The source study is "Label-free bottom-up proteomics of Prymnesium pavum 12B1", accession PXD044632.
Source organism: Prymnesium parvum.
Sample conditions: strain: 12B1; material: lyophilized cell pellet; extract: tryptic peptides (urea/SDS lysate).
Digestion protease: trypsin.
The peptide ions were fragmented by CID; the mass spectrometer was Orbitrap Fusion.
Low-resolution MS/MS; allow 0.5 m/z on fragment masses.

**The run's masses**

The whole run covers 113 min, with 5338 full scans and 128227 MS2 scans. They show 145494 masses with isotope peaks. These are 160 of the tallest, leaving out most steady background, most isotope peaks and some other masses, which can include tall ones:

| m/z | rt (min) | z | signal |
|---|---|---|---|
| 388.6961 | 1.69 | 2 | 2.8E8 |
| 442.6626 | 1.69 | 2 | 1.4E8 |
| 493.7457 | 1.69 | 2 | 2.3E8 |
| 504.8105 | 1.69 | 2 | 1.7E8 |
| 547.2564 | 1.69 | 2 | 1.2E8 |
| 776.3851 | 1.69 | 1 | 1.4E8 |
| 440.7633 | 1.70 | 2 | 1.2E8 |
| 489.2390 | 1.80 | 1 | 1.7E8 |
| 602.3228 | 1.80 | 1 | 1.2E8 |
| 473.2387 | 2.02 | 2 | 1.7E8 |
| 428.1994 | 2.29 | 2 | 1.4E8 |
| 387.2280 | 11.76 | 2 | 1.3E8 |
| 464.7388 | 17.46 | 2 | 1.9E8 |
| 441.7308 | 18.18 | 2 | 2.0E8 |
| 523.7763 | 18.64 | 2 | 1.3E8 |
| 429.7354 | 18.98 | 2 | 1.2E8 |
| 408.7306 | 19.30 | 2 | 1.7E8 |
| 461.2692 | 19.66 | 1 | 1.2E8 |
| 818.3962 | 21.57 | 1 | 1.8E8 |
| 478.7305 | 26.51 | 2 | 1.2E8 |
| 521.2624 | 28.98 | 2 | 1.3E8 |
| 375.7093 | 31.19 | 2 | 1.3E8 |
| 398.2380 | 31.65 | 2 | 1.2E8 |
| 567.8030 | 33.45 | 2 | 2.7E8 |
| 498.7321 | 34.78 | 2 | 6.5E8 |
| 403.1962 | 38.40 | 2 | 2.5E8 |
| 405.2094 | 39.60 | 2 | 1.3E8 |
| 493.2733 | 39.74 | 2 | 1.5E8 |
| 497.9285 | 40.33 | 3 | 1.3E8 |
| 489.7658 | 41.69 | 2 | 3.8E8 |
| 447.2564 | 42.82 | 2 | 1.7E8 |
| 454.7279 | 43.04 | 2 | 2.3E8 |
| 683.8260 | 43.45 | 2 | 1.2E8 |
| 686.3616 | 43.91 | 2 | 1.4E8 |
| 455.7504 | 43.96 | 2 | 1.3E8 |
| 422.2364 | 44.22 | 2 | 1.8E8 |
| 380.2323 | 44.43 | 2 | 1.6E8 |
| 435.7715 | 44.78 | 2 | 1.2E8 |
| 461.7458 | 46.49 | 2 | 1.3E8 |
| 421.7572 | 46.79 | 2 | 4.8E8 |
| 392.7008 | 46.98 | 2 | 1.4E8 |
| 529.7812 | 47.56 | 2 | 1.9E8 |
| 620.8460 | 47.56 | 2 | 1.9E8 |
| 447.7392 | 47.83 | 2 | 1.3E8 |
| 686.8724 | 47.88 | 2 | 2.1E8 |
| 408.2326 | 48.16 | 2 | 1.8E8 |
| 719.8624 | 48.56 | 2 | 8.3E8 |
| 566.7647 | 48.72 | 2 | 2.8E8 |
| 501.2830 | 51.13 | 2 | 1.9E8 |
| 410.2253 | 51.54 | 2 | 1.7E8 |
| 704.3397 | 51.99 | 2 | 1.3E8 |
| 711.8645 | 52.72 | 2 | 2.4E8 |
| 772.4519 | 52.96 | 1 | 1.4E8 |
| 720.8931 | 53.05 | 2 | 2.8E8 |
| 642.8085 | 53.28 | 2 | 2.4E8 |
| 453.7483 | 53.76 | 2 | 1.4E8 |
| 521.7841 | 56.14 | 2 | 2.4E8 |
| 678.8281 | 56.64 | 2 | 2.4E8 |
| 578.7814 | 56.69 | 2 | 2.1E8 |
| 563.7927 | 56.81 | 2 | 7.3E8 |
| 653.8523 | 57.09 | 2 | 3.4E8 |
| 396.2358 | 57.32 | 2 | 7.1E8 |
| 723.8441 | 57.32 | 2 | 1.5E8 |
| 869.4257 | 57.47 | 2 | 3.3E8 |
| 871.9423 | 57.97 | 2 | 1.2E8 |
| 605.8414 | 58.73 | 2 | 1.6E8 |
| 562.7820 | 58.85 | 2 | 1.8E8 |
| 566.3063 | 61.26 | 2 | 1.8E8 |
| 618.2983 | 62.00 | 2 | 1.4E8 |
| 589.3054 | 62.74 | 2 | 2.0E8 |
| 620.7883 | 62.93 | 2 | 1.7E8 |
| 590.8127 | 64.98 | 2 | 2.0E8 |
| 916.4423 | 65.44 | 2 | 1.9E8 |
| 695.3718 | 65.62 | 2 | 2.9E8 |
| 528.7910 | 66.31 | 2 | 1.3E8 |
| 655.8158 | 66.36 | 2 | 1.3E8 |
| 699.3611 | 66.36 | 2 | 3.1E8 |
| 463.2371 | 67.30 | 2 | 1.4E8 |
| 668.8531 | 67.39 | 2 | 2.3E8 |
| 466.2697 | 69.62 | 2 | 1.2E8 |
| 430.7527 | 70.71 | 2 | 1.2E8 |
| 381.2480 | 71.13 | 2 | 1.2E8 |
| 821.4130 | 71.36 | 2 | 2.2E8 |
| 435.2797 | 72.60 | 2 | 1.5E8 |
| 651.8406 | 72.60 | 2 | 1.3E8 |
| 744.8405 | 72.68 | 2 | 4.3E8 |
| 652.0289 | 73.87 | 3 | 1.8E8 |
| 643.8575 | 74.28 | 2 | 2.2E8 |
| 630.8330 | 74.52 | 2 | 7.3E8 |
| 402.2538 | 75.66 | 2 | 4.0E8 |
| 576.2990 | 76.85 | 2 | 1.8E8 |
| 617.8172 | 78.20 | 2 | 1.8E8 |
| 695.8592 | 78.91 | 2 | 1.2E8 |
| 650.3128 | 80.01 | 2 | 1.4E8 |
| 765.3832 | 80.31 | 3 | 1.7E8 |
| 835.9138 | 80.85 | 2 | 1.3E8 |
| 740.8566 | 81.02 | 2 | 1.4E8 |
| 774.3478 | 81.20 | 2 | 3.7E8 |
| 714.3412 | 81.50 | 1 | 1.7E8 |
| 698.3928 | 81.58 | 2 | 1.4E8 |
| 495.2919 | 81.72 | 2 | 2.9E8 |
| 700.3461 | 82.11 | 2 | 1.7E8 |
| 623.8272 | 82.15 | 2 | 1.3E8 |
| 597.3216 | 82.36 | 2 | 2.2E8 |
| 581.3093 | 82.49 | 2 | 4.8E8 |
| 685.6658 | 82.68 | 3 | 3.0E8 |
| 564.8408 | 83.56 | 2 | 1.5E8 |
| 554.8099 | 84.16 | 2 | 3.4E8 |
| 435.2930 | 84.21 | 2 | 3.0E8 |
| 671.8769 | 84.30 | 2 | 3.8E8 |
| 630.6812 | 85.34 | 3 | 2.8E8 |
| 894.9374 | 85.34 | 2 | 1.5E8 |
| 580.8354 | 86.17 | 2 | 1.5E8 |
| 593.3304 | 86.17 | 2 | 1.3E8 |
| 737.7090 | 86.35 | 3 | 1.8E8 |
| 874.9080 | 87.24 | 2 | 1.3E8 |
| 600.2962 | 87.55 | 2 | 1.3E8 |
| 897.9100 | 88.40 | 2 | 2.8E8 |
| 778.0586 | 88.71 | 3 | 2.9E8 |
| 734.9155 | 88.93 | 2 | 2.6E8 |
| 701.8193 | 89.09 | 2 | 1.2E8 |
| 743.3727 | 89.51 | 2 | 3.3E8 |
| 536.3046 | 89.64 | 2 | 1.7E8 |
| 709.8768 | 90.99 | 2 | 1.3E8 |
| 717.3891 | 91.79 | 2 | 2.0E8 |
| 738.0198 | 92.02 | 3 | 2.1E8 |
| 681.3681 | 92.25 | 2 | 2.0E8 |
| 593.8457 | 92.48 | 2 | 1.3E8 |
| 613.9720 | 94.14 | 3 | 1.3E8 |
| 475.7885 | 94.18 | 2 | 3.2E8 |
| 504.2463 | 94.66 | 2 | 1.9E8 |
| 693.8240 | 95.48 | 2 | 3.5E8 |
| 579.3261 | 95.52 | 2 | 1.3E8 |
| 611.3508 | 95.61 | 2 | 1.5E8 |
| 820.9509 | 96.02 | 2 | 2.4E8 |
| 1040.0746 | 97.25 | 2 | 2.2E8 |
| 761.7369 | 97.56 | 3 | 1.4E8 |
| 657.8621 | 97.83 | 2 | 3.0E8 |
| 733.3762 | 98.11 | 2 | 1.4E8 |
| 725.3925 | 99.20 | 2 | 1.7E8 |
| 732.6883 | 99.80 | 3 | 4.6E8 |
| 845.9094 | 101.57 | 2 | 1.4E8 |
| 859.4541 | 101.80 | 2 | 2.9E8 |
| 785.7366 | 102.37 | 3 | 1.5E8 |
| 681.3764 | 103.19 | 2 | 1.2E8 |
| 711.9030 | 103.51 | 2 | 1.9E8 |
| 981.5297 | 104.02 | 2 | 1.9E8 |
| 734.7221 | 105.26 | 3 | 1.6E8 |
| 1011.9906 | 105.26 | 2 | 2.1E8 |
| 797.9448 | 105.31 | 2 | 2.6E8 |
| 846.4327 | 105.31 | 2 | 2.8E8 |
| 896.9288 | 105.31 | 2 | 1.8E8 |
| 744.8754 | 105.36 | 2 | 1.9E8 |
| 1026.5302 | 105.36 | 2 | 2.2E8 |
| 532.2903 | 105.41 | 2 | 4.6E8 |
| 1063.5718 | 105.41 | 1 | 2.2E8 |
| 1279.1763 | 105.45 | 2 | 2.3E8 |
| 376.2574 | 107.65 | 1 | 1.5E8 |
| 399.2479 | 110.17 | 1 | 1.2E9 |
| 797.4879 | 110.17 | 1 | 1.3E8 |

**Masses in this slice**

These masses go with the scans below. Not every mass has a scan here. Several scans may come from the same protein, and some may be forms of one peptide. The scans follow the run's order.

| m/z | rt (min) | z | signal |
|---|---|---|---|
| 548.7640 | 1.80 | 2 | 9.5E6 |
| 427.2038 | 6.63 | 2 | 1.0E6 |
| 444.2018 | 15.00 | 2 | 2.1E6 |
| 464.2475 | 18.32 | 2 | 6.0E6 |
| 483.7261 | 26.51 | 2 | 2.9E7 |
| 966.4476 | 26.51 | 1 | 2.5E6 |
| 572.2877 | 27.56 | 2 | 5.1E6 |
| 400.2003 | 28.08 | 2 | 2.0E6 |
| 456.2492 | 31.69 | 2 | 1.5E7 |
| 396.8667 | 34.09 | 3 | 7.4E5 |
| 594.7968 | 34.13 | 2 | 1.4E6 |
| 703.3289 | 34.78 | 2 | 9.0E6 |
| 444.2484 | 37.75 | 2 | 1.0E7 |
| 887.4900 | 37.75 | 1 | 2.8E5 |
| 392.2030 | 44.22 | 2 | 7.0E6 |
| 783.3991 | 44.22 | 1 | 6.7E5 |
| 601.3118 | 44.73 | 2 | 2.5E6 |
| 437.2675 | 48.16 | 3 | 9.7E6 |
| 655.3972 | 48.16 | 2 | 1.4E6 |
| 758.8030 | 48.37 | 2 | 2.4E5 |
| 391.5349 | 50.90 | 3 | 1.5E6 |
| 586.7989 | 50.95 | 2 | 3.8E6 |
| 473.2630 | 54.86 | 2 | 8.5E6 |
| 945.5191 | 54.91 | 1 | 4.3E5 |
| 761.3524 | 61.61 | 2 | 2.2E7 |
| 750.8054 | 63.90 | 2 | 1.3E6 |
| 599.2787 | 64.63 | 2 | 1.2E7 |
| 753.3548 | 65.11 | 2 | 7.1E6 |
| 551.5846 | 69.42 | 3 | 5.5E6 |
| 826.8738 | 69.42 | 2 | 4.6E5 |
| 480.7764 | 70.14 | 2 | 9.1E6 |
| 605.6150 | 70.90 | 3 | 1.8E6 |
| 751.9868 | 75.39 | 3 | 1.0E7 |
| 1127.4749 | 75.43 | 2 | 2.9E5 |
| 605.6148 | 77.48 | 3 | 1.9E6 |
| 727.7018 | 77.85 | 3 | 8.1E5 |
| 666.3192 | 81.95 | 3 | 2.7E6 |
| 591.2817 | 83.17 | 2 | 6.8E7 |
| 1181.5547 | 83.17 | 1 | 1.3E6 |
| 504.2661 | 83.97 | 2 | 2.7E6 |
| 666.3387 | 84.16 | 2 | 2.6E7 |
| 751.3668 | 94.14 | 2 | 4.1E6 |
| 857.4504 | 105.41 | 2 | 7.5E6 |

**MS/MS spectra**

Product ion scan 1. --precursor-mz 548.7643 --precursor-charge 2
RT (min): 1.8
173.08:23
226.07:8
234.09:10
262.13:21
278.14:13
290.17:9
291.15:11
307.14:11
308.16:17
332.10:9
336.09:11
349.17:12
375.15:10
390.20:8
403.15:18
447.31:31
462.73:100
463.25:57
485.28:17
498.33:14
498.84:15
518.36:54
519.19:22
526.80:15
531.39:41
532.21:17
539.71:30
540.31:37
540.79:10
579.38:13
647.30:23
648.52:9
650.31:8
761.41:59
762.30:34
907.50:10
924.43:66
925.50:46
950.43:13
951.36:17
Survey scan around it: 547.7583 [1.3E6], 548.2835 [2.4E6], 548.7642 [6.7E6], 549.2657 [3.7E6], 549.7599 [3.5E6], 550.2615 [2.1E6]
Candidate peptides:
#1 TAYNEAGKDK [99%]
Annotated peaks:
mz,ion
262.13,y2
390.20,y3
447.31,y4
518.36,y5
647.30,y6
761.41,y7
924.43,y8
462.73,y8++
498.33,y9++
173.08,b2
336.09,b3
579.38,b5
650.31,b6
950.43,b9
308.16,a3
539.71,prec-H2O++
519.19,y5 M+1
762.30,y7 M+1
925.50,y8 M+1

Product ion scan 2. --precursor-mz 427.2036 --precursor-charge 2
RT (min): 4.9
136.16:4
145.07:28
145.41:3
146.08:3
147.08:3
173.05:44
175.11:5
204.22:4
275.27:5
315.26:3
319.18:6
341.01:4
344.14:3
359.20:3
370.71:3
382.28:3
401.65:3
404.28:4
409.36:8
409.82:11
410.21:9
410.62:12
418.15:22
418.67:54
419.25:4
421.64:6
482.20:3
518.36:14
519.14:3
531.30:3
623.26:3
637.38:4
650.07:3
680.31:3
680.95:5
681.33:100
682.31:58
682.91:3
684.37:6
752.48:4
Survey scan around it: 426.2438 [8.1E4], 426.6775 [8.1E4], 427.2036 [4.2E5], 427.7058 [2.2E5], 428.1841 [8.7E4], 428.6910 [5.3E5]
Relative to scan 1, the neutral mass is about 243.12 Da lighter. The peaks in common include that scan's b2. Shifted by that mass: that scan's y4 to 204.22 (y2 here), y5 to 275.27 (y3 here), y6 to 404.28 (y4 here), y7 to 518.36 (y5 here), y8 to 681.33 (y6 here).
Candidate peptides:
#1 TAYNEAGK [99%]
Annotated peaks:
mz,ion
204.22,y2
275.27,y3
404.28,y4
518.36,y5
681.33,y6
752.48,y7
173.05,b2
145.07,a2
418.67,prec-H2O++
136.16,Imm-Y
682.31,y6 M+1

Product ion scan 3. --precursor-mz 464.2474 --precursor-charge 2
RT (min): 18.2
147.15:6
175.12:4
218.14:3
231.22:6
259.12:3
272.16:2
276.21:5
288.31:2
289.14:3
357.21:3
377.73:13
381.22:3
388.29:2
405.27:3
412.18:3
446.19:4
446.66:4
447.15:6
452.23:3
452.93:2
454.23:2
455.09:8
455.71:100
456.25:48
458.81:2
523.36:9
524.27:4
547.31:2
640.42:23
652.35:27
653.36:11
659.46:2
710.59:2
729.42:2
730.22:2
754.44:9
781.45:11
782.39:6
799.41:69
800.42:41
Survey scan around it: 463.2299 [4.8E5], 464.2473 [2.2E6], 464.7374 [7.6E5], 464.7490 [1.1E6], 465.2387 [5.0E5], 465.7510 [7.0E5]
Candidate peptides:
#1 KFEAAYAK [99%]
Annotated peaks:
mz,ion
147.15,y1
218.14,y2
381.22,y3
452.23,y4
523.36,y5
652.35,y6
799.41,y7
276.21,b2
405.27,b3
547.31,b5
781.45,b7
259.12,b2-NH3
388.29,b3-NH3
455.71,prec-H2O++
524.27,y5 M+1
653.36,y6 M+1
800.42,y7 M+1

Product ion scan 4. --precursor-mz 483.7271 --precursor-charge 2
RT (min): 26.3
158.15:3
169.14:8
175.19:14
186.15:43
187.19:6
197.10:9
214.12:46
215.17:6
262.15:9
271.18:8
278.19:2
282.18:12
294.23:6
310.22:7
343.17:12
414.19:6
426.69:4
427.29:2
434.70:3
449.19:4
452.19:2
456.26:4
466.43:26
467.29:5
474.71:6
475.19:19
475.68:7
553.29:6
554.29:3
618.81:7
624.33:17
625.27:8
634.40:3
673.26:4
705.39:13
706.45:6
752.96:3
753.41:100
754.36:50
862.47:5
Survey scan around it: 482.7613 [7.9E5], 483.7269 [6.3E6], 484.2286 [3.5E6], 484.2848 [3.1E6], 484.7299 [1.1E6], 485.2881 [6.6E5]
Candidate peptides:
#1 NVEASGDFK [99%]
Annotated peaks:
mz,ion
294.23,y2
466.43,y4
553.29,y5
624.33,y6
753.41,y7
426.69,y8++
214.12,b2
343.17,b3
414.19,b4
673.26,b7
449.19,y4-NH3
197.10,b2-NH3
186.15,a2
474.71,prec-H2O++
467.29,y4 M+1
554.29,y5 M+1
625.27,y6 M+1
754.36,y7 M+1

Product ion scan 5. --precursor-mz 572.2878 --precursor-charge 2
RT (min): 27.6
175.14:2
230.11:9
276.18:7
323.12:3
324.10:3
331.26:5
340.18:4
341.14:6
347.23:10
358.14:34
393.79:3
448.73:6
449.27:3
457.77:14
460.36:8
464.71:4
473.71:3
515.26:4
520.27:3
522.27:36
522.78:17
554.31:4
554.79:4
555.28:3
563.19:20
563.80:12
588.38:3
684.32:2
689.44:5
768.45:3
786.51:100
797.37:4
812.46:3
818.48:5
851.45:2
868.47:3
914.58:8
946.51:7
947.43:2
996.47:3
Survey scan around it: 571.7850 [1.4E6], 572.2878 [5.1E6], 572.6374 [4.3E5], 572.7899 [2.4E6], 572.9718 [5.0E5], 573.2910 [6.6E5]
Candidate peptides:
#1 NDQPTQLATR [99%]
Annotated peaks:
mz,ion
175.14,y1
276.18,y2
347.23,y3
460.36,y4
588.38,y5
689.44,y6
786.51,y7
393.79,y7++
914.58,y8
457.77,y8++
515.26,y9++
230.11,b2
358.14,b3
684.32,b6
797.37,b7
868.47,b8
768.45,y7-H2O
340.18,b3-H2O
341.14,b3-NH3
851.45,b8-NH3
563.19,prec-H2O++

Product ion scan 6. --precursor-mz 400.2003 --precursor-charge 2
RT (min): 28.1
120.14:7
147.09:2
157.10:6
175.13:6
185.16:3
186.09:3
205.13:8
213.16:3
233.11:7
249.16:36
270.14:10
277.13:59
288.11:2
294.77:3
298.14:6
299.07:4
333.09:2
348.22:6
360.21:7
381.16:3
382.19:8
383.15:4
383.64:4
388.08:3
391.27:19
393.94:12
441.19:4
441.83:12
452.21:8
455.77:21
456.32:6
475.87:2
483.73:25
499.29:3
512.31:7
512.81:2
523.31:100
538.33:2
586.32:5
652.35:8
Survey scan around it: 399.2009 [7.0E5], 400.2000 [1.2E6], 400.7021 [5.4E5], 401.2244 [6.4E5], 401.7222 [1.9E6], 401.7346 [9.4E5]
Against scan 3, this peptide measures about 128.09 Da lighter. Shared peaks include that scan's y1, y3, y4, y5 and y6. Shifted by that mass: scan 3's b3 to 277.13 (b2 here).
Candidate peptides:
#1 FEAAYAK [99%]
Annotated peaks:
mz,ion
147.09,y1
381.16,y3
452.21,y4
523.31,y5
652.35,y6
277.13,b2
348.22,b3
249.16,a2
391.27,prec-H2O++

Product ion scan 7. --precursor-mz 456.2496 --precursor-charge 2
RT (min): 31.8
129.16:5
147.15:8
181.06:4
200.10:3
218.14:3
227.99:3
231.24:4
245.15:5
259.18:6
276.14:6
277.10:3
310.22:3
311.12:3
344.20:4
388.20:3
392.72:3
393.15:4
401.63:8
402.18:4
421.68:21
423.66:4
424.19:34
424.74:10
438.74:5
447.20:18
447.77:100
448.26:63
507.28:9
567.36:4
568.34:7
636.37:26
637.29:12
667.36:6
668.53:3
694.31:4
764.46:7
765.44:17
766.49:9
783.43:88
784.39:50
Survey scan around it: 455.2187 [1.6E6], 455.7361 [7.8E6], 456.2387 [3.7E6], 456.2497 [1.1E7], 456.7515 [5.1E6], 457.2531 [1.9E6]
Candidate peptides:
#1 KFEAAFAK [99%]
Annotated peaks:
mz,ion
147.15,y1
218.14,y2
507.28,y5
636.37,y6
783.43,y7
276.14,b2
694.31,b6
765.44,b7
129.16,y1-H2O
200.10,y2-H2O
259.18,b2-NH3
388.20,b3-NH3
447.20,prec-H2O++
637.29,y6 M+1
766.49,b7 M+1
784.39,y7 M+1

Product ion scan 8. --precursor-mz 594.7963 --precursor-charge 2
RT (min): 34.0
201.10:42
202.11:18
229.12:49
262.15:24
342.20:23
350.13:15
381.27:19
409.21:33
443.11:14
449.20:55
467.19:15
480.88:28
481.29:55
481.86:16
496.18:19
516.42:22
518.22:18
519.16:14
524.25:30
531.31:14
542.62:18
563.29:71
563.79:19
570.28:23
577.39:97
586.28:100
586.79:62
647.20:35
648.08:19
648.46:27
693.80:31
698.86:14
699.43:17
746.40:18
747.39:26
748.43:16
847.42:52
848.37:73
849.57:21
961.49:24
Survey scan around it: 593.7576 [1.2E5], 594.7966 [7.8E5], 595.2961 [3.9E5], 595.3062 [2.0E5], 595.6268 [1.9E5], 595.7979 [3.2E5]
Candidate peptides:
#1 DIITVEHM(ox)SK [99%]
Annotated peaks:
mz,ion
381.27,y3
518.22,y4
647.20,y5
746.40,y6
847.42,y7
480.88,y8++
229.12,b2
342.20,b3
443.11,b4
201.10,a2
586.28,prec-H2O++
586.79,prec-NH3++
648.08,y5 M+1

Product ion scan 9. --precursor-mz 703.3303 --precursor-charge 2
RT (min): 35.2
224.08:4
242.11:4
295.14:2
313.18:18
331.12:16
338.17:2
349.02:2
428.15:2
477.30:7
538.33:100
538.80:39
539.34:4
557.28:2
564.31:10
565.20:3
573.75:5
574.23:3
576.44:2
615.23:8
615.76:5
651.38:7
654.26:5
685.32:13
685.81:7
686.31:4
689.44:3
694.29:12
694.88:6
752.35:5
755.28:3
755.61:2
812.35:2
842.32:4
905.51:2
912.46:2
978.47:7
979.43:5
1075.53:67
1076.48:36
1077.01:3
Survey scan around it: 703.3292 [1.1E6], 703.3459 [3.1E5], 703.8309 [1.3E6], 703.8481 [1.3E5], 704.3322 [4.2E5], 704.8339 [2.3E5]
Candidate peptides:
#1 ASTAPPETSPEYR [99%]
Annotated peaks:
mz,ion
338.17,y2
564.31,y4
651.38,y5
752.35,y6
978.47,y8
1075.53,y9
538.33,y9++
573.75,y10++
331.12,b4
428.15,b5
654.26,b7
755.28,b8
842.32,b9
615.23,y11-H2O++
242.11,b3-H2O
313.18,b4-H2O
694.29,prec-H2O++
565.20,y4 M+1
979.43,y8 M+1
1076.48,y9 M+1

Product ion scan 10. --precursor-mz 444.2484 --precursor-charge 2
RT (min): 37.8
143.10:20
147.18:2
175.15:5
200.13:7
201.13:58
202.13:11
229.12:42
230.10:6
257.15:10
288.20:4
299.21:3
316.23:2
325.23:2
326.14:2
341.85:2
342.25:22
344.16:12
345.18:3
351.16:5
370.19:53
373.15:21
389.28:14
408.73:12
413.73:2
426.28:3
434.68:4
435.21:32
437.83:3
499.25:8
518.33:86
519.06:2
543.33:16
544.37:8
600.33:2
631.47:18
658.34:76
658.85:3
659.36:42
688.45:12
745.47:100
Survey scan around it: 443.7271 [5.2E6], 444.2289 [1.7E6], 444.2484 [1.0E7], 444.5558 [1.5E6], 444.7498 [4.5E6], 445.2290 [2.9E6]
Candidate peptides:
#1 AAGGIETLR [99%]
Annotated peaks:
mz,ion
175.15,y1
288.20,y2
389.28,y3
518.33,y4
631.47,y5
316.23,y5++
688.45,y6
745.47,y7
373.15,y7++
408.73,y8++
143.10,b2
200.13,b3
257.15,b4
370.19,b5
499.25,b6
600.33,b7
342.25,a5
435.21,prec-H2O++

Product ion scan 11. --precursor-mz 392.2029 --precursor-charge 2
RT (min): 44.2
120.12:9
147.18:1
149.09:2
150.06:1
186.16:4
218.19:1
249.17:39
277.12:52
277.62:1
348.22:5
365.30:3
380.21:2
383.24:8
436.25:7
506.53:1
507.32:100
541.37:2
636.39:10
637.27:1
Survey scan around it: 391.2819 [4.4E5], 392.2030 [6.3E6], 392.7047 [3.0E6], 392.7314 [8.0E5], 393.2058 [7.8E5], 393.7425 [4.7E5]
Compared with scan 7, the neutral mass is about 128.09 Da lighter. Shared peaks include that scan's y1, y2, y5 and y6.
Candidate peptides:
#1 FEAAFAK [99%]
Annotated peaks:
mz,ion
147.18,y1
218.19,y2
365.30,y3
436.25,y4
507.32,y5
636.39,y6
277.12,b2
249.17,a2
383.24,prec-H2O++

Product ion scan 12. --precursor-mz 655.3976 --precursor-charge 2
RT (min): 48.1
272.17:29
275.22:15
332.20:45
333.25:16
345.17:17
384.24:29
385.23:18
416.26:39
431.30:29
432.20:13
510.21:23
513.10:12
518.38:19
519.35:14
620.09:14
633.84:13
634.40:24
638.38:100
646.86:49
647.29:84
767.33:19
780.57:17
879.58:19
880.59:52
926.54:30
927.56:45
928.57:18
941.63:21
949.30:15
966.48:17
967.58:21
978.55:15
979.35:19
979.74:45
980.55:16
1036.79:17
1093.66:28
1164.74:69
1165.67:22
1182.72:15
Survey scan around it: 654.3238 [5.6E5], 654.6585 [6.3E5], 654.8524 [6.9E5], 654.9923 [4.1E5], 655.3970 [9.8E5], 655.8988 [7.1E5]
Candidate peptides:
#1 VQRPLTAIVGGAK [90%]
Annotated peaks:
mz,ion
275.22,y3
332.20,y4
431.30,y5
926.54,y10
384.24,b3
879.58,b8
978.55,b9
518.38,b10++
646.86,prec-H2O++
647.29,prec-NH3++

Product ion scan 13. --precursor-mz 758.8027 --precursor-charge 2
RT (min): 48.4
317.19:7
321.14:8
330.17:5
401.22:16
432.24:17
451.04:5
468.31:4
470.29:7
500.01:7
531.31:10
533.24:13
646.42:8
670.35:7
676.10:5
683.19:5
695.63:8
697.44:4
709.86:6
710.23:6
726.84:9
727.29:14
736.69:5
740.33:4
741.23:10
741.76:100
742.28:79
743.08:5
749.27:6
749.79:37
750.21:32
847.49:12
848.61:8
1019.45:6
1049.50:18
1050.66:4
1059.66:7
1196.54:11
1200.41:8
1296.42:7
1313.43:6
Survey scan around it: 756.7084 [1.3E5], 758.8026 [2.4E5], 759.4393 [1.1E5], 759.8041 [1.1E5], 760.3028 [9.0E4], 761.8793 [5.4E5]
Candidate peptides:
#1 C(cam)C(cam)M(ox)SDSNLTDLGK [99%]
Annotated peaks:
mz,ion
317.19,y3
432.24,y4
533.24,y5
646.42,y6
847.49,y8
1049.50,y10
1196.54,y11
321.14,b2
1200.41,b10
1313.43,b11
451.04,b3-NH3
1296.42,b11-NH3
749.79,prec-H2O++
848.61,y8 M+1
1050.66,y10 M+1

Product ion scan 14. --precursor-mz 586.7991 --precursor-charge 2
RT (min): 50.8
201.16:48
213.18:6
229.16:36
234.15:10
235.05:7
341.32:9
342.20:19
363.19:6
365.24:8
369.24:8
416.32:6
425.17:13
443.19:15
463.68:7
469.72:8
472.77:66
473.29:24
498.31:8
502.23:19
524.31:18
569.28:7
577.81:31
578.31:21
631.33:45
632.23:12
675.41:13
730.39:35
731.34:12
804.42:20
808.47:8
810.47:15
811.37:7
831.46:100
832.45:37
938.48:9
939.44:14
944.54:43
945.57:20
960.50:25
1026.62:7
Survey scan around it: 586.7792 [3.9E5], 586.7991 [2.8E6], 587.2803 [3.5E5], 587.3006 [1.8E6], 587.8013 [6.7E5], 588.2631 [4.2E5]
Compared with scan 8, this peptide measures about 15.99 Da lighter. The peaks in common include scan 8's b2, b3 and b4. Shifted by that mass: that scan's y3 to 365.24, y4 to 502.23, y5 to 631.33, y6 to 730.39, y7 to 831.46.
Candidate peptides:
#1 DIITVEHMSK [99%]
Annotated peaks:
mz,ion
234.15,y2
365.24,y3
502.23,y4
631.33,y5
730.39,y6
831.46,y7
416.32,y7++
944.54,y8
472.77,y8++
229.16,b2
342.20,b3
443.19,b4
808.47,b7
939.44,b8
1026.62,b9
463.68,y8-H2O++
425.17,b4-H2O
524.31,b5-H2O
201.16,a2
577.81,prec-H2O++
632.23,y5 M+1
731.34,y6 M+1
832.45,y7 M+1
945.57,y8 M+1

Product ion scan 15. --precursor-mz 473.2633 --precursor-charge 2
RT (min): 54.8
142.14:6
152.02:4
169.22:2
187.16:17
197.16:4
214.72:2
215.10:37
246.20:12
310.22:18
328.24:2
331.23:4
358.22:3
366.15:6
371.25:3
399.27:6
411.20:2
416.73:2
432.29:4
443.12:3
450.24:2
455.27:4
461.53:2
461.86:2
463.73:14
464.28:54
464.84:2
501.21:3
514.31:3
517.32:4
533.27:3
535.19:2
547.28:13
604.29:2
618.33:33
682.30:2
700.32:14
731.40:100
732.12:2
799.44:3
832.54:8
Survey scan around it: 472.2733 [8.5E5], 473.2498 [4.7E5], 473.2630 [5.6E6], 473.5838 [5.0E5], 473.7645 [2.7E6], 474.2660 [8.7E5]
Candidate peptides:
#1 LTLADADVK [99%]
Annotated peaks:
mz,ion
246.20,y2
432.29,y4
547.28,y5
618.33,y6
731.40,y7
366.15,y7++
832.54,y8
416.73,y8++
215.10,b2
328.24,b3
399.27,b4
514.31,b5
700.32,b7
799.44,b8
197.16,b2-H2O
310.22,b3-H2O
682.30,b7-H2O
187.16,a2
371.25,a4
464.28,prec-H2O++

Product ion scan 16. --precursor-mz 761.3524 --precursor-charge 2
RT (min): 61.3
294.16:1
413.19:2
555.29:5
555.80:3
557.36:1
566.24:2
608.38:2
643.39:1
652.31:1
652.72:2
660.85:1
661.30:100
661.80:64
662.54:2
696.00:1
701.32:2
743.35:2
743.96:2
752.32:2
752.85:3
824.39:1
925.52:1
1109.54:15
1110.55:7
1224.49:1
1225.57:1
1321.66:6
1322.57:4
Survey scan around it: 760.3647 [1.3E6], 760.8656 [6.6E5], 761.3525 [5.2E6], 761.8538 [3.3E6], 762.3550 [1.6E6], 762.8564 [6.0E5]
Candidate peptides:
#1 SLPDPSTTDNAEFK [99%]
Annotated peaks:
mz,ion
294.16,y2
608.38,y5
1109.54,y10
555.29,y10++
1321.66,y12
661.30,y12++
413.19,b4
752.32,prec-H2O++
1110.55,y10 M+1
1322.57,y12 M+1

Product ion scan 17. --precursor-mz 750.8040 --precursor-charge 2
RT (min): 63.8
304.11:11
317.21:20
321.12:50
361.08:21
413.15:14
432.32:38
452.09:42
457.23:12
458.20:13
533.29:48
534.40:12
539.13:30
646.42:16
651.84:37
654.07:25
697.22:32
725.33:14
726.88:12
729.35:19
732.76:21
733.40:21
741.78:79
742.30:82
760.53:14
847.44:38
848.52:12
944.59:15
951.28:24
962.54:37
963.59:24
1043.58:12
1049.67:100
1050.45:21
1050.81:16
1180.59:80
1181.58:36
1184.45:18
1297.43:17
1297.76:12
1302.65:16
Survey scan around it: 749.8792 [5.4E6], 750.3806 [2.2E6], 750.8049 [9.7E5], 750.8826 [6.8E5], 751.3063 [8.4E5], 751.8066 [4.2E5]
Against scan 13, this peptide measures about 16.00 Da lighter. The peaks in common include scan 13's b2, y3, y4, y5, y6, y8 and y10. Shifted by that mass: that scan's b10 to 1184.45, b11 to 1297.43, y11 to 1180.59.
Candidate peptides:
#1 C(cam)C(cam)MSDSNLTDLGK [99%]
Annotated peaks:
mz,ion
317.21,y3
432.32,y4
533.29,y5
646.42,y6
760.53,y7
847.44,y8
962.54,y9
1049.67,y10
1180.59,y11
321.12,b2
452.09,b3
539.13,b4
654.07,b5
1184.45,b10
1297.43,b11
951.28,b8-NH3
741.78,prec-H2O++
534.40,y5 M+1
848.52,y8 M+1
963.59,y9 M+1
1181.58,y11 M+1

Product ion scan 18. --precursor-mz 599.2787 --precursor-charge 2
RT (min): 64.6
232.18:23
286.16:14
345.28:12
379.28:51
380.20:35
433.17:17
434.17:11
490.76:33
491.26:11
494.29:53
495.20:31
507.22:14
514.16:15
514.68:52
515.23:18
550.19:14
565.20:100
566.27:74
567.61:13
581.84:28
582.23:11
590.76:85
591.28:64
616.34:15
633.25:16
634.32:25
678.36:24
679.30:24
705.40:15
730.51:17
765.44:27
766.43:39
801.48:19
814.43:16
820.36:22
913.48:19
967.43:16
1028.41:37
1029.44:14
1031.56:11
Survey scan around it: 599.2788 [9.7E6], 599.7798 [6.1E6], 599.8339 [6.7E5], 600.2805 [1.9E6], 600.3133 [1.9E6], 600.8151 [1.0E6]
Candidate peptides:
#1 VADM(ox)SLADFGR [99%]
Annotated peaks:
mz,ion
232.18,y2
379.28,y3
494.29,y4
565.20,y5
678.36,y6
765.44,y7
514.68,y9++
286.16,b3
433.17,b4
633.25,b6
590.76,prec-H2O++

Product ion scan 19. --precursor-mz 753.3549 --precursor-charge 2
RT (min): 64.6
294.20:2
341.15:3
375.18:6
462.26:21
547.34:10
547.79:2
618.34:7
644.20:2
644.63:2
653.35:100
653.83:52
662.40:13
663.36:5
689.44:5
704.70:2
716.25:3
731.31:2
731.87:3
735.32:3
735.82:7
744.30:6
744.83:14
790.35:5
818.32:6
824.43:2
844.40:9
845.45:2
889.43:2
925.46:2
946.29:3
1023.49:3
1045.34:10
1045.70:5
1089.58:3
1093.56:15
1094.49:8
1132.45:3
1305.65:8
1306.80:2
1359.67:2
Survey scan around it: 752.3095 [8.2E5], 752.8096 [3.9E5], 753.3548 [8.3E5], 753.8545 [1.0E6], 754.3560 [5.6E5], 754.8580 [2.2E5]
Candidate peptides:
#1 SLPDPATTDNAEFK [90%]
Annotated peaks:
mz,ion
294.20,y2
824.43,y7
925.46,y8
1093.56,y10
547.34,y10++
1305.65,y12
653.35,y12++
1359.67,b13
744.30,prec-H2O++
1094.49,y10 M+1
1306.80,y12 M+1

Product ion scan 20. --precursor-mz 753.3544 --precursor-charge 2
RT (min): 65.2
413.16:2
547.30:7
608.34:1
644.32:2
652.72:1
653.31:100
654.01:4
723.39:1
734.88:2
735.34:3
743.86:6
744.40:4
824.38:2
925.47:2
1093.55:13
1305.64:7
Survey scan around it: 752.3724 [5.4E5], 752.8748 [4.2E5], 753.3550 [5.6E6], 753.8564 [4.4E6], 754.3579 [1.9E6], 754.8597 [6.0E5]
Same precursor as scan 19. Recurring here: that scan's y7, y8, y10, y10++, y12 and y12++.
Candidate peptides:
#1 SLPDPATTDNAEFK [90%]
Annotated peaks:
mz,ion
608.34,y5
723.39,y6
824.38,y7
925.47,y8
1093.55,y10
547.30,y10++
1305.64,y12
653.31,y12++
413.16,b4
644.32,y12-H2O++
744.40,prec-H2O++

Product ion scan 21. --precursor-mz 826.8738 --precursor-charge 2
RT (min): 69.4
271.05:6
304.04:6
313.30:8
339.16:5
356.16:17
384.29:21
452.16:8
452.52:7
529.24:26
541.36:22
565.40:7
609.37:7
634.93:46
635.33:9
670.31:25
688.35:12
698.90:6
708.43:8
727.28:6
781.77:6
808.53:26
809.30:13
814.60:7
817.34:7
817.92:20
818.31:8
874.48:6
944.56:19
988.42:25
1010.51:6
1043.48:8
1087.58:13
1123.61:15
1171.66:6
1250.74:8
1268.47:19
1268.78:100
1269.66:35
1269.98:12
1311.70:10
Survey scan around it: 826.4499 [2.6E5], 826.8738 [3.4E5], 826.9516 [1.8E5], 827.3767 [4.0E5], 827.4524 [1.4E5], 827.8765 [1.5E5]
Candidate peptides:
#1 MGDVYVNDAFGTAHR [99%]
Annotated peaks:
mz,ion
541.36,y5
688.35,y6
874.48,y8
988.42,y9
1087.58,y10
1250.74,y11
304.04,b3
670.31,y6-H2O
817.92,prec-H2O++

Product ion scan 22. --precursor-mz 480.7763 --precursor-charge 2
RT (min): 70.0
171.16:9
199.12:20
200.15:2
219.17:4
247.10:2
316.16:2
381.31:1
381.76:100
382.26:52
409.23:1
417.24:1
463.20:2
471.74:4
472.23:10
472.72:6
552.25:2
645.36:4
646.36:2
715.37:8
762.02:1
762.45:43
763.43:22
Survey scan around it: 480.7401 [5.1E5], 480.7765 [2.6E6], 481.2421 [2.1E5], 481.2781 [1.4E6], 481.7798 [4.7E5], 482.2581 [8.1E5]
Candidate peptides:
#1 VVPLFETR [90%]
Annotated peaks:
mz,ion
552.25,y4
762.45,y6
381.76,y6++
199.12,b2
409.23,b4
171.16,a2
471.74,prec-H2O++
472.72,prec-NH3++
763.43,y6 M+1

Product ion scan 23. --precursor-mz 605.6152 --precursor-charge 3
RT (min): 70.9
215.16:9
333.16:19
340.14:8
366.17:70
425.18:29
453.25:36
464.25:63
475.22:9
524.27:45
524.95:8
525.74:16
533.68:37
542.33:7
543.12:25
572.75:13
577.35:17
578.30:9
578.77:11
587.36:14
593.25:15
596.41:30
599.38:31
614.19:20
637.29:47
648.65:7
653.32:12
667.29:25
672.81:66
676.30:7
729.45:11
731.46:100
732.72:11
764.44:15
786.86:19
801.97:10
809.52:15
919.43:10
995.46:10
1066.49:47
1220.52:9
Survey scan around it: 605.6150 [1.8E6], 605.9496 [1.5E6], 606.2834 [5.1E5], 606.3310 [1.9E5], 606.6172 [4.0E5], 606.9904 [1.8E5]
Candidate peptides:
#1 ELDLAEHEM(ox)PGLMSAR [99%]
Annotated peaks:
mz,ion
333.16,y3
464.25,y4
577.35,y5
731.46,y7
366.17,y7++
572.75,y10++
637.29,y11++
672.81,y12++
729.45,y13++
786.86,y14++
524.95,y14+++
542.33,b5
543.12,b9++
676.30,b12++
340.14,b3-H2O
453.25,b4-H2O
524.27,b5-H2O
653.32,b6-H2O
919.43,b8-H2O
1066.49,b9-H2O
533.68,b9-H2O++
1220.52,b11-H2O
667.29,b12-H2O++
215.16,a2

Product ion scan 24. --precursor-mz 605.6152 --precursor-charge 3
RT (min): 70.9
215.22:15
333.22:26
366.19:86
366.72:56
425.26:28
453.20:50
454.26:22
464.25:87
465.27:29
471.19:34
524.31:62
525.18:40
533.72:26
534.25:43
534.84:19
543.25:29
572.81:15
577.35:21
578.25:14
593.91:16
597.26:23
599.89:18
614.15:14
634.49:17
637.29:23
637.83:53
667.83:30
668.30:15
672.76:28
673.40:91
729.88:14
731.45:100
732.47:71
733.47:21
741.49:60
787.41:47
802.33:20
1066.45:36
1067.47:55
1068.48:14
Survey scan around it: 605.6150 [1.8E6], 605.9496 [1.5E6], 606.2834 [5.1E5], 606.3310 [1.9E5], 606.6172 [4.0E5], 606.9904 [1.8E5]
Same precursor as scan 23 and at about the same time. The peaks in common include that scan's y3, y4, y5, y7, y7++, y10++, y11++ and y12++.
Candidate peptides:
#1 ELDLAEHEM(ox)PGLMSAR [99%]
Annotated peaks:
mz,ion
333.22,y3
464.25,y4
577.35,y5
634.49,y6
731.45,y7
366.19,y7++
572.81,y10++
637.29,y11++
425.26,y11+++
672.76,y12++
471.19,b4
453.20,b4-H2O
524.31,b5-H2O
533.72,b9-H2O++
215.22,a2
599.89,prec-H2O+++
465.27,y4 M+1

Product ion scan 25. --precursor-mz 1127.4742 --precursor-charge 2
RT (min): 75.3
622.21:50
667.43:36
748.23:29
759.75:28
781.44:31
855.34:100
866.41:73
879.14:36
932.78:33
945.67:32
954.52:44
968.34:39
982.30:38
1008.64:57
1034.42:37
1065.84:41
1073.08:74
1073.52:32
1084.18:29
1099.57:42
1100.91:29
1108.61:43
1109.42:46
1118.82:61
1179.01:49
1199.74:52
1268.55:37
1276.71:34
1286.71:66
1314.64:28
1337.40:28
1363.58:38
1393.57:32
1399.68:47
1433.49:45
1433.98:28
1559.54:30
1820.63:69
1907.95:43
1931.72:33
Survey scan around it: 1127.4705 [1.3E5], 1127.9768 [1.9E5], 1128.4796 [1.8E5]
Candidate peptides:
#1 WC(cam)SC(cam)NIFSTQDHAAAAC(cam)VR [90%]
Annotated peaks:
mz,ion
855.34,y8
1199.74,y11
1286.71,y12
1433.49,y13
1907.95,y17
954.52,y17++
1034.42,y18++
968.34,b7
1399.68,b11
759.75,b12-H2O++
1820.63,y16 or b16
1118.82,prec-H2O++

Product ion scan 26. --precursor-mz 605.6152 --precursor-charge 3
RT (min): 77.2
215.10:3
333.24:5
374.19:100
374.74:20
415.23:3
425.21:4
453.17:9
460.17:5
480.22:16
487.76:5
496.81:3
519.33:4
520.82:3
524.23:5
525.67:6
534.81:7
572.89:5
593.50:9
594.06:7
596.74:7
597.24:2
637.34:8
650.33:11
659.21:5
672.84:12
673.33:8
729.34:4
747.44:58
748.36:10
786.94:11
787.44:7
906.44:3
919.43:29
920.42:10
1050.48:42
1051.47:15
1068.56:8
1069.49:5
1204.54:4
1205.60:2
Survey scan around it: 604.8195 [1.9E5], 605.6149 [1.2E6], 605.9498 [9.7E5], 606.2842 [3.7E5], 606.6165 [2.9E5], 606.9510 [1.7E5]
The same precursor as scan 23, but 6 min later. A modification may sit on another residue here, which would move the fragments between the two sites. Recurring here: scan 23's y3, y10++, y11++, y12++ and y14++.
Candidate peptides:
#1 ELDLAEHEMPGLM(ox)SAR [99%]
Annotated peaks:
mz,ion
333.24,y3
480.22,y4
593.50,y5
650.33,y6
747.44,y7
374.19,y7++
572.89,y10++
637.34,y11++
672.84,y12++
786.94,y14++
1068.56,b9
534.81,b9++
453.17,b4-H2O
524.23,b5-H2O
919.43,b8-H2O
1050.48,b9-H2O
1204.54,b11-H2O
215.10,a2
748.36,y7 M+1
920.42,b8-H2O M+1
1051.47,b9-H2O M+1
1069.49,b9 M+1
1205.60,b11-H2O M+1

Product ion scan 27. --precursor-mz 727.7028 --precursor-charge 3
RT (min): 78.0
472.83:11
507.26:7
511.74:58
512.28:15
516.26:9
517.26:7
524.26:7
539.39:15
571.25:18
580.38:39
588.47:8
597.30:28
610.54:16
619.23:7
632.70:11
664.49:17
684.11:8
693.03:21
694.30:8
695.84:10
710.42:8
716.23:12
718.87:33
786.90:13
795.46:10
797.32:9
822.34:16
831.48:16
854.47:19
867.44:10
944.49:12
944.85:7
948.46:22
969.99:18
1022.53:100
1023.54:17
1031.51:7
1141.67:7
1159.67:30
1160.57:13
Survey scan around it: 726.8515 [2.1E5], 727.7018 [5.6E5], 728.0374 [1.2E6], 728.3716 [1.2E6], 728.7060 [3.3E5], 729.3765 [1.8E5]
Candidate peptides:
#1 GGGPQHLALLSQPAGSIN(deam)GSYR [85%]
Annotated peaks:
mz,ion
597.30,y5
710.42,y6
797.32,y7
854.47,y8
1022.53,y10
511.74,y10++
619.23,y12++
831.48,b9
944.49,b10
472.83,b10++
1031.51,b11
1159.67,b12
580.38,b12++
664.49,b14++
693.03,b15++
507.26,b11-H2O++
1141.67,b12-H2O
516.26,b6-H2O or b11++
1023.54,y10 M+1
1160.57,b12 M+1

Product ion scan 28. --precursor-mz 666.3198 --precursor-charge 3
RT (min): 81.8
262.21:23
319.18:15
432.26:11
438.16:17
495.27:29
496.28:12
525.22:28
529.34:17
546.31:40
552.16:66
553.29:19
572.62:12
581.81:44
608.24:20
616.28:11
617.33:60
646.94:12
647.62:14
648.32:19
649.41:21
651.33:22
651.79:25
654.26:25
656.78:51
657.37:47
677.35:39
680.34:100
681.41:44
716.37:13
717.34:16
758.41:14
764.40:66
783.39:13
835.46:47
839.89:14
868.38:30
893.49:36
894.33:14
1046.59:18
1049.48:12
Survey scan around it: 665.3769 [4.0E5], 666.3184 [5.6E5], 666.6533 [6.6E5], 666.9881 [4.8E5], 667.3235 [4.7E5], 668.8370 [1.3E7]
Candidate peptides:
#1 YFHTASPSSALASMNLGSR [99%]
Annotated peaks:
mz,ion
262.21,y2
319.18,y3
432.26,y4
546.31,y5
677.35,y6
764.40,y7
835.46,y8
1049.48,b10
525.22,b10++
581.81,b11++
617.33,b12++
783.39,b15++
839.89,b16++
868.38,b17++
529.34,y5-NH3
651.79,b13-H2O++
717.34,b14-H2O++

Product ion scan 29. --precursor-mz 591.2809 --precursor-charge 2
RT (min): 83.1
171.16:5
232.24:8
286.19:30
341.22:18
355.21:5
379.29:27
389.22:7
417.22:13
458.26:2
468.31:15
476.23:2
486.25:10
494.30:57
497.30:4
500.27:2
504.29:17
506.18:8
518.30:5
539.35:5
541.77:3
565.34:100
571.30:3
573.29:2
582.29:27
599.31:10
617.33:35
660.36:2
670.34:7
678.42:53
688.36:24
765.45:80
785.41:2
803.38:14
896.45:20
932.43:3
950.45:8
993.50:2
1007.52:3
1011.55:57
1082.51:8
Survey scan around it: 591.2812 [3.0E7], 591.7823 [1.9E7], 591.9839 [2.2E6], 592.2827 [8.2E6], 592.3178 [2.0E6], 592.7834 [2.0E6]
Compared with scan 18, this peptide measures about 16.00 Da lighter. Recurring here: that scan's b3, y2, y3, y4, y5, y6 and y7. Moved by the same mass: that scan's b4 to 417.22, b6 to 617.33.
Candidate peptides:
#1 VADMSLADFGR [99%]
Annotated peaks:
mz,ion
232.24,y2
379.29,y3
494.30,y4
565.34,y5
678.42,y6
765.45,y7
896.45,y8
1011.55,y9
506.18,y9++
1082.51,y10
541.77,y10++
171.16,b2
286.19,b3
417.22,b4
504.29,b5
617.33,b6
688.36,b7
803.38,b8
950.45,b9
1007.52,b10
993.50,y9-H2O
497.30,y9-H2O++
486.25,b5-H2O
599.31,b6-H2O
670.34,b7-H2O
785.41,b8-H2O
932.43,b9-H2O
389.22,a4
582.29,prec-H2O++

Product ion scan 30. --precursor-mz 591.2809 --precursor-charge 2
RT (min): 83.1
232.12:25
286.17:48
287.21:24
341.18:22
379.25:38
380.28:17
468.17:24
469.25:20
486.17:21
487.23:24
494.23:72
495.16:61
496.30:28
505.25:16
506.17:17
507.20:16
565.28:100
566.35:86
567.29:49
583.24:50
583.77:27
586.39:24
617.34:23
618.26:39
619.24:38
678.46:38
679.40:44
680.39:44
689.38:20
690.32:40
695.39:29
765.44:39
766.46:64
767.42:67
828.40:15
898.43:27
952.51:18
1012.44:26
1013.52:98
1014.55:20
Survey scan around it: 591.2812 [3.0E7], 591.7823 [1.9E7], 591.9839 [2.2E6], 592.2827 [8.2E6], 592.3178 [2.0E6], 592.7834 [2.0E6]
The same precursor as scan 29 and at about the same time. Recurring here: that scan's b6, y2, y3, y4, y5, y6, y7 and y9++.
Candidate peptides:
#1 VADMSLADFGR [99%]
Annotated peaks:
mz,ion
232.12,y2
379.25,y3
494.23,y4
565.28,y5
678.46,y6
765.44,y7
506.17,y9++
286.17,b3
617.34,b6
486.17,b5-H2O

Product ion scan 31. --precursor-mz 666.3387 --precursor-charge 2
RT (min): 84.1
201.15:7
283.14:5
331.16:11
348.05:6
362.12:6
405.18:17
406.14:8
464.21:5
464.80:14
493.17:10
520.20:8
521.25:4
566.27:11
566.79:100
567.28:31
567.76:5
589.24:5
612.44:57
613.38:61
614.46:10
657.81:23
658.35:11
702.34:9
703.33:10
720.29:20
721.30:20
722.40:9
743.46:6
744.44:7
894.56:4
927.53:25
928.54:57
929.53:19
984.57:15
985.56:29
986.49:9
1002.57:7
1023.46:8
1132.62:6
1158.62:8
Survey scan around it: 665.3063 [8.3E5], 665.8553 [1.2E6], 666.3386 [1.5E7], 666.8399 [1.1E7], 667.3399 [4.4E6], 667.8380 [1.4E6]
Candidate peptides:
#1 AEFGPSMPLAGVR [99%]
Annotated peaks:
mz,ion
331.16,y3
612.44,y6
743.46,y7
927.53,y9
464.21,y9++
984.57,y10
493.17,y10++
566.79,y11++
201.15,b2
348.05,b3
405.18,b4
589.24,b6
720.29,b7
702.34,b7-H2O
703.33,b7-NH3

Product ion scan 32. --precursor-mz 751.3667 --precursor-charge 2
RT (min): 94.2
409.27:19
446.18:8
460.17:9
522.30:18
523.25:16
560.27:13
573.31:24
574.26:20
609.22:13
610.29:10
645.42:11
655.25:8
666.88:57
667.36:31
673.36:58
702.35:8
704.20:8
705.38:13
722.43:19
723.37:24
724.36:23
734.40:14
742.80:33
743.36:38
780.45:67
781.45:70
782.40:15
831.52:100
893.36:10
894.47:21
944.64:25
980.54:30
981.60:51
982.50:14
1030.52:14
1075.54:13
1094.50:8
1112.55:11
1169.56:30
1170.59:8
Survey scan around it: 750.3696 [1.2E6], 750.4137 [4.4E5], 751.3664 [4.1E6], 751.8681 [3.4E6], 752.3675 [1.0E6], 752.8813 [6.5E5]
Candidate peptides:
#1 VAYGMSIGNSLFDK [99%]
Annotated peaks:
mz,ion
409.27,y3
723.37,y6
780.45,y7
722.43,b7
705.38,y6-H2O
1094.50,y10-NH3
704.20,b7-H2O
1075.54,b11-H2O
522.30,b5 or y4
609.22,b6 or y5
893.36,b9 or y8
980.54,y9 or b10
742.80,prec-H2O++

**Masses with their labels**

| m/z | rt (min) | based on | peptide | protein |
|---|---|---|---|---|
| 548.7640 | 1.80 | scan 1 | TAYNEAGKDK | a variant or close relative of Multifunctional fusion protein (A0AB34JV15) |
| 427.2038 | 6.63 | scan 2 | TAYNEAGK | a variant or close relative of Multifunctional fusion protein (A0AB34JV15) |
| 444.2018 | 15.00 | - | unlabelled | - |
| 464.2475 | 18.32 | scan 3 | KFEAAYAK | a variant or close relative of Multifunctional fusion protein (A0AB34JV15) |
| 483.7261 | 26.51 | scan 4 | NVEASGDFK | Multifunctional fusion protein (A0AB34JV15) |
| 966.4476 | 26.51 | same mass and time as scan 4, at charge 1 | NVEASGDFK | Multifunctional fusion protein (A0AB34JV15) |
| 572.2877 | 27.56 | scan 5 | NDQPTQLATR | Multifunctional fusion protein (A0AB34JV15) |
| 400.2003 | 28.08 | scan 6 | FEAAYAK | a variant or close relative of Multifunctional fusion protein (A0AB34JV15) |
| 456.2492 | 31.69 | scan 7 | KFEAAFAK | a variant or close relative of Multifunctional fusion protein (A0AB34JV15) |
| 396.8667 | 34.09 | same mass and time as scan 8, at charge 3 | DIITVEHM(ox)SK | a variant or close relative of Multifunctional fusion protein (A0AB34JV15) |
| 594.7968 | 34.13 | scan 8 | DIITVEHM(ox)SK | a variant or close relative of Multifunctional fusion protein (A0AB34JV15) |
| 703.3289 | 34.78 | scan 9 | ASTAPPETSPEYR | phosphoenolpyruvate carboxylase (A0AB34IN59) |
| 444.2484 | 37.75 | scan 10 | AAGGIETLR | phosphoenolpyruvate carboxylase (A0AB34IN59) |
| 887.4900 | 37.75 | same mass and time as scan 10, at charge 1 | AAGGIETLR | phosphoenolpyruvate carboxylase (A0AB34IN59) |
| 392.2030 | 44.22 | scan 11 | FEAAFAK | a variant or close relative of Multifunctional fusion protein (A0AB34JV15) |
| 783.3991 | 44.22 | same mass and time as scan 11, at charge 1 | FEAAFAK | a variant or close relative of Multifunctional fusion protein (A0AB34JV15) |
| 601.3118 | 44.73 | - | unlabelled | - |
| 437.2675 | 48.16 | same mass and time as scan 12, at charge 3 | VQRPLTAIVGGAK | Multifunctional fusion protein (A0AB34JV15) |
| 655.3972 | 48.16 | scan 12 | VQRPLTAIVGGAK | Multifunctional fusion protein (A0AB34JV15) |
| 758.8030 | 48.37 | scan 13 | C(cam)C(cam)M(ox)SDSNLTDLGK | phosphoenolpyruvate carboxylase (A0AB34IN59) |
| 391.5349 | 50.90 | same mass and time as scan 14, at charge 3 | DIITVEHMSK | a variant or close relative of Multifunctional fusion protein (A0AB34JV15) |
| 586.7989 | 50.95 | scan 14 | DIITVEHMSK | a variant or close relative of Multifunctional fusion protein (A0AB34JV15) |
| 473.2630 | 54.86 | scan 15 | LTLADADVK | Multifunctional fusion protein (A0AB34JV15) |
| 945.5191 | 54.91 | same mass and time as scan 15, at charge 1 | LTLADADVK | Multifunctional fusion protein (A0AB34JV15) |
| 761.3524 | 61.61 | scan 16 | SLPDPSTTDNAEFK | a variant or close relative of Multifunctional fusion protein (A0AB34JV15) |
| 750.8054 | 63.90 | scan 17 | C(cam)C(cam)MSDSNLTDLGK | phosphoenolpyruvate carboxylase (A0AB34IN59) |
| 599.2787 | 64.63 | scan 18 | VADM(ox)SLADFGR | Multifunctional fusion protein (A0AB34JV15) |
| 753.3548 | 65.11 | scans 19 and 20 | SLPDPATTDNAEFK | a variant or close relative of Multifunctional fusion protein (A0AB34JV15) |
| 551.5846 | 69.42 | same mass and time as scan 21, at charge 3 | MGDVYVNDAFGTAHR | Multifunctional fusion protein (A0AB34JV15) |
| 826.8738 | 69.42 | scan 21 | MGDVYVNDAFGTAHR | Multifunctional fusion protein (A0AB34JV15) |
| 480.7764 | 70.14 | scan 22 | VVPLFETR | phosphoenolpyruvate carboxylase (A0AB34IN59) |
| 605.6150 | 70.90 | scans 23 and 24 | ELDLAEHEM(ox)PGLMSAR | a variant or close relative of Multifunctional fusion protein (A0AB34JV15) |
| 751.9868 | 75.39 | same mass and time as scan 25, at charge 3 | WC(cam)SC(cam)NIFSTQDHAAAAC(cam)VR | Multifunctional fusion protein (A0AB34JV15) |
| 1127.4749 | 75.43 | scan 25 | WC(cam)SC(cam)NIFSTQDHAAAAC(cam)VR | Multifunctional fusion protein (A0AB34JV15) |
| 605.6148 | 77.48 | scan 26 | ELDLAEHEMPGLM(ox)SAR | a variant or close relative of Multifunctional fusion protein (A0AB34JV15) |
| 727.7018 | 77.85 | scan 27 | GGGPQHLALLSQPAGSIN(deam)GSYR | phosphoenolpyruvate carboxylase (A0AB34IN59) |
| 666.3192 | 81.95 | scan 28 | YFHTASPSSALASMNLGSR | phosphoenolpyruvate carboxylase (A0AB34IN59) |
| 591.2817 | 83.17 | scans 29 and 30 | VADMSLADFGR | Multifunctional fusion protein (A0AB34JV15) |
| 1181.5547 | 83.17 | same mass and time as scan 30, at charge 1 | VADMSLADFGR | Multifunctional fusion protein (A0AB34JV15) |
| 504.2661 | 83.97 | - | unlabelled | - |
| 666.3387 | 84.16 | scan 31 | AEFGPSMPLAGVR | Multifunctional fusion protein (A0AB34JV15) |
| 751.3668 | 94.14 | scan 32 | VAYGMSIGNSLFDK | Multifunctional fusion protein (A0AB34JV15) |
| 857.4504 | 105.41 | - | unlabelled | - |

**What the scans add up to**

- Scans 1, 2, 3, 4, 5, 6, 7, 8, 11, 12, 14, 15, 16, 18, 19, 20, 21, 23, 24, 25, 26, 29, 30, 31 and 32: 19 peptides of Multifunctional fusion protein (AB1Y20_019795, A0AB34JV15) or of its close relatives.
- Scans 9, 10, 13, 17, 22, 27 and 28: 6 peptides of phosphoenolpyruvate carboxylase (AB1Y20_013305, A0AB34IN59). These scans cover residues 560-567, 645-666, 740-758, 764-772, 846-858 and 914-926 of its 947 residues.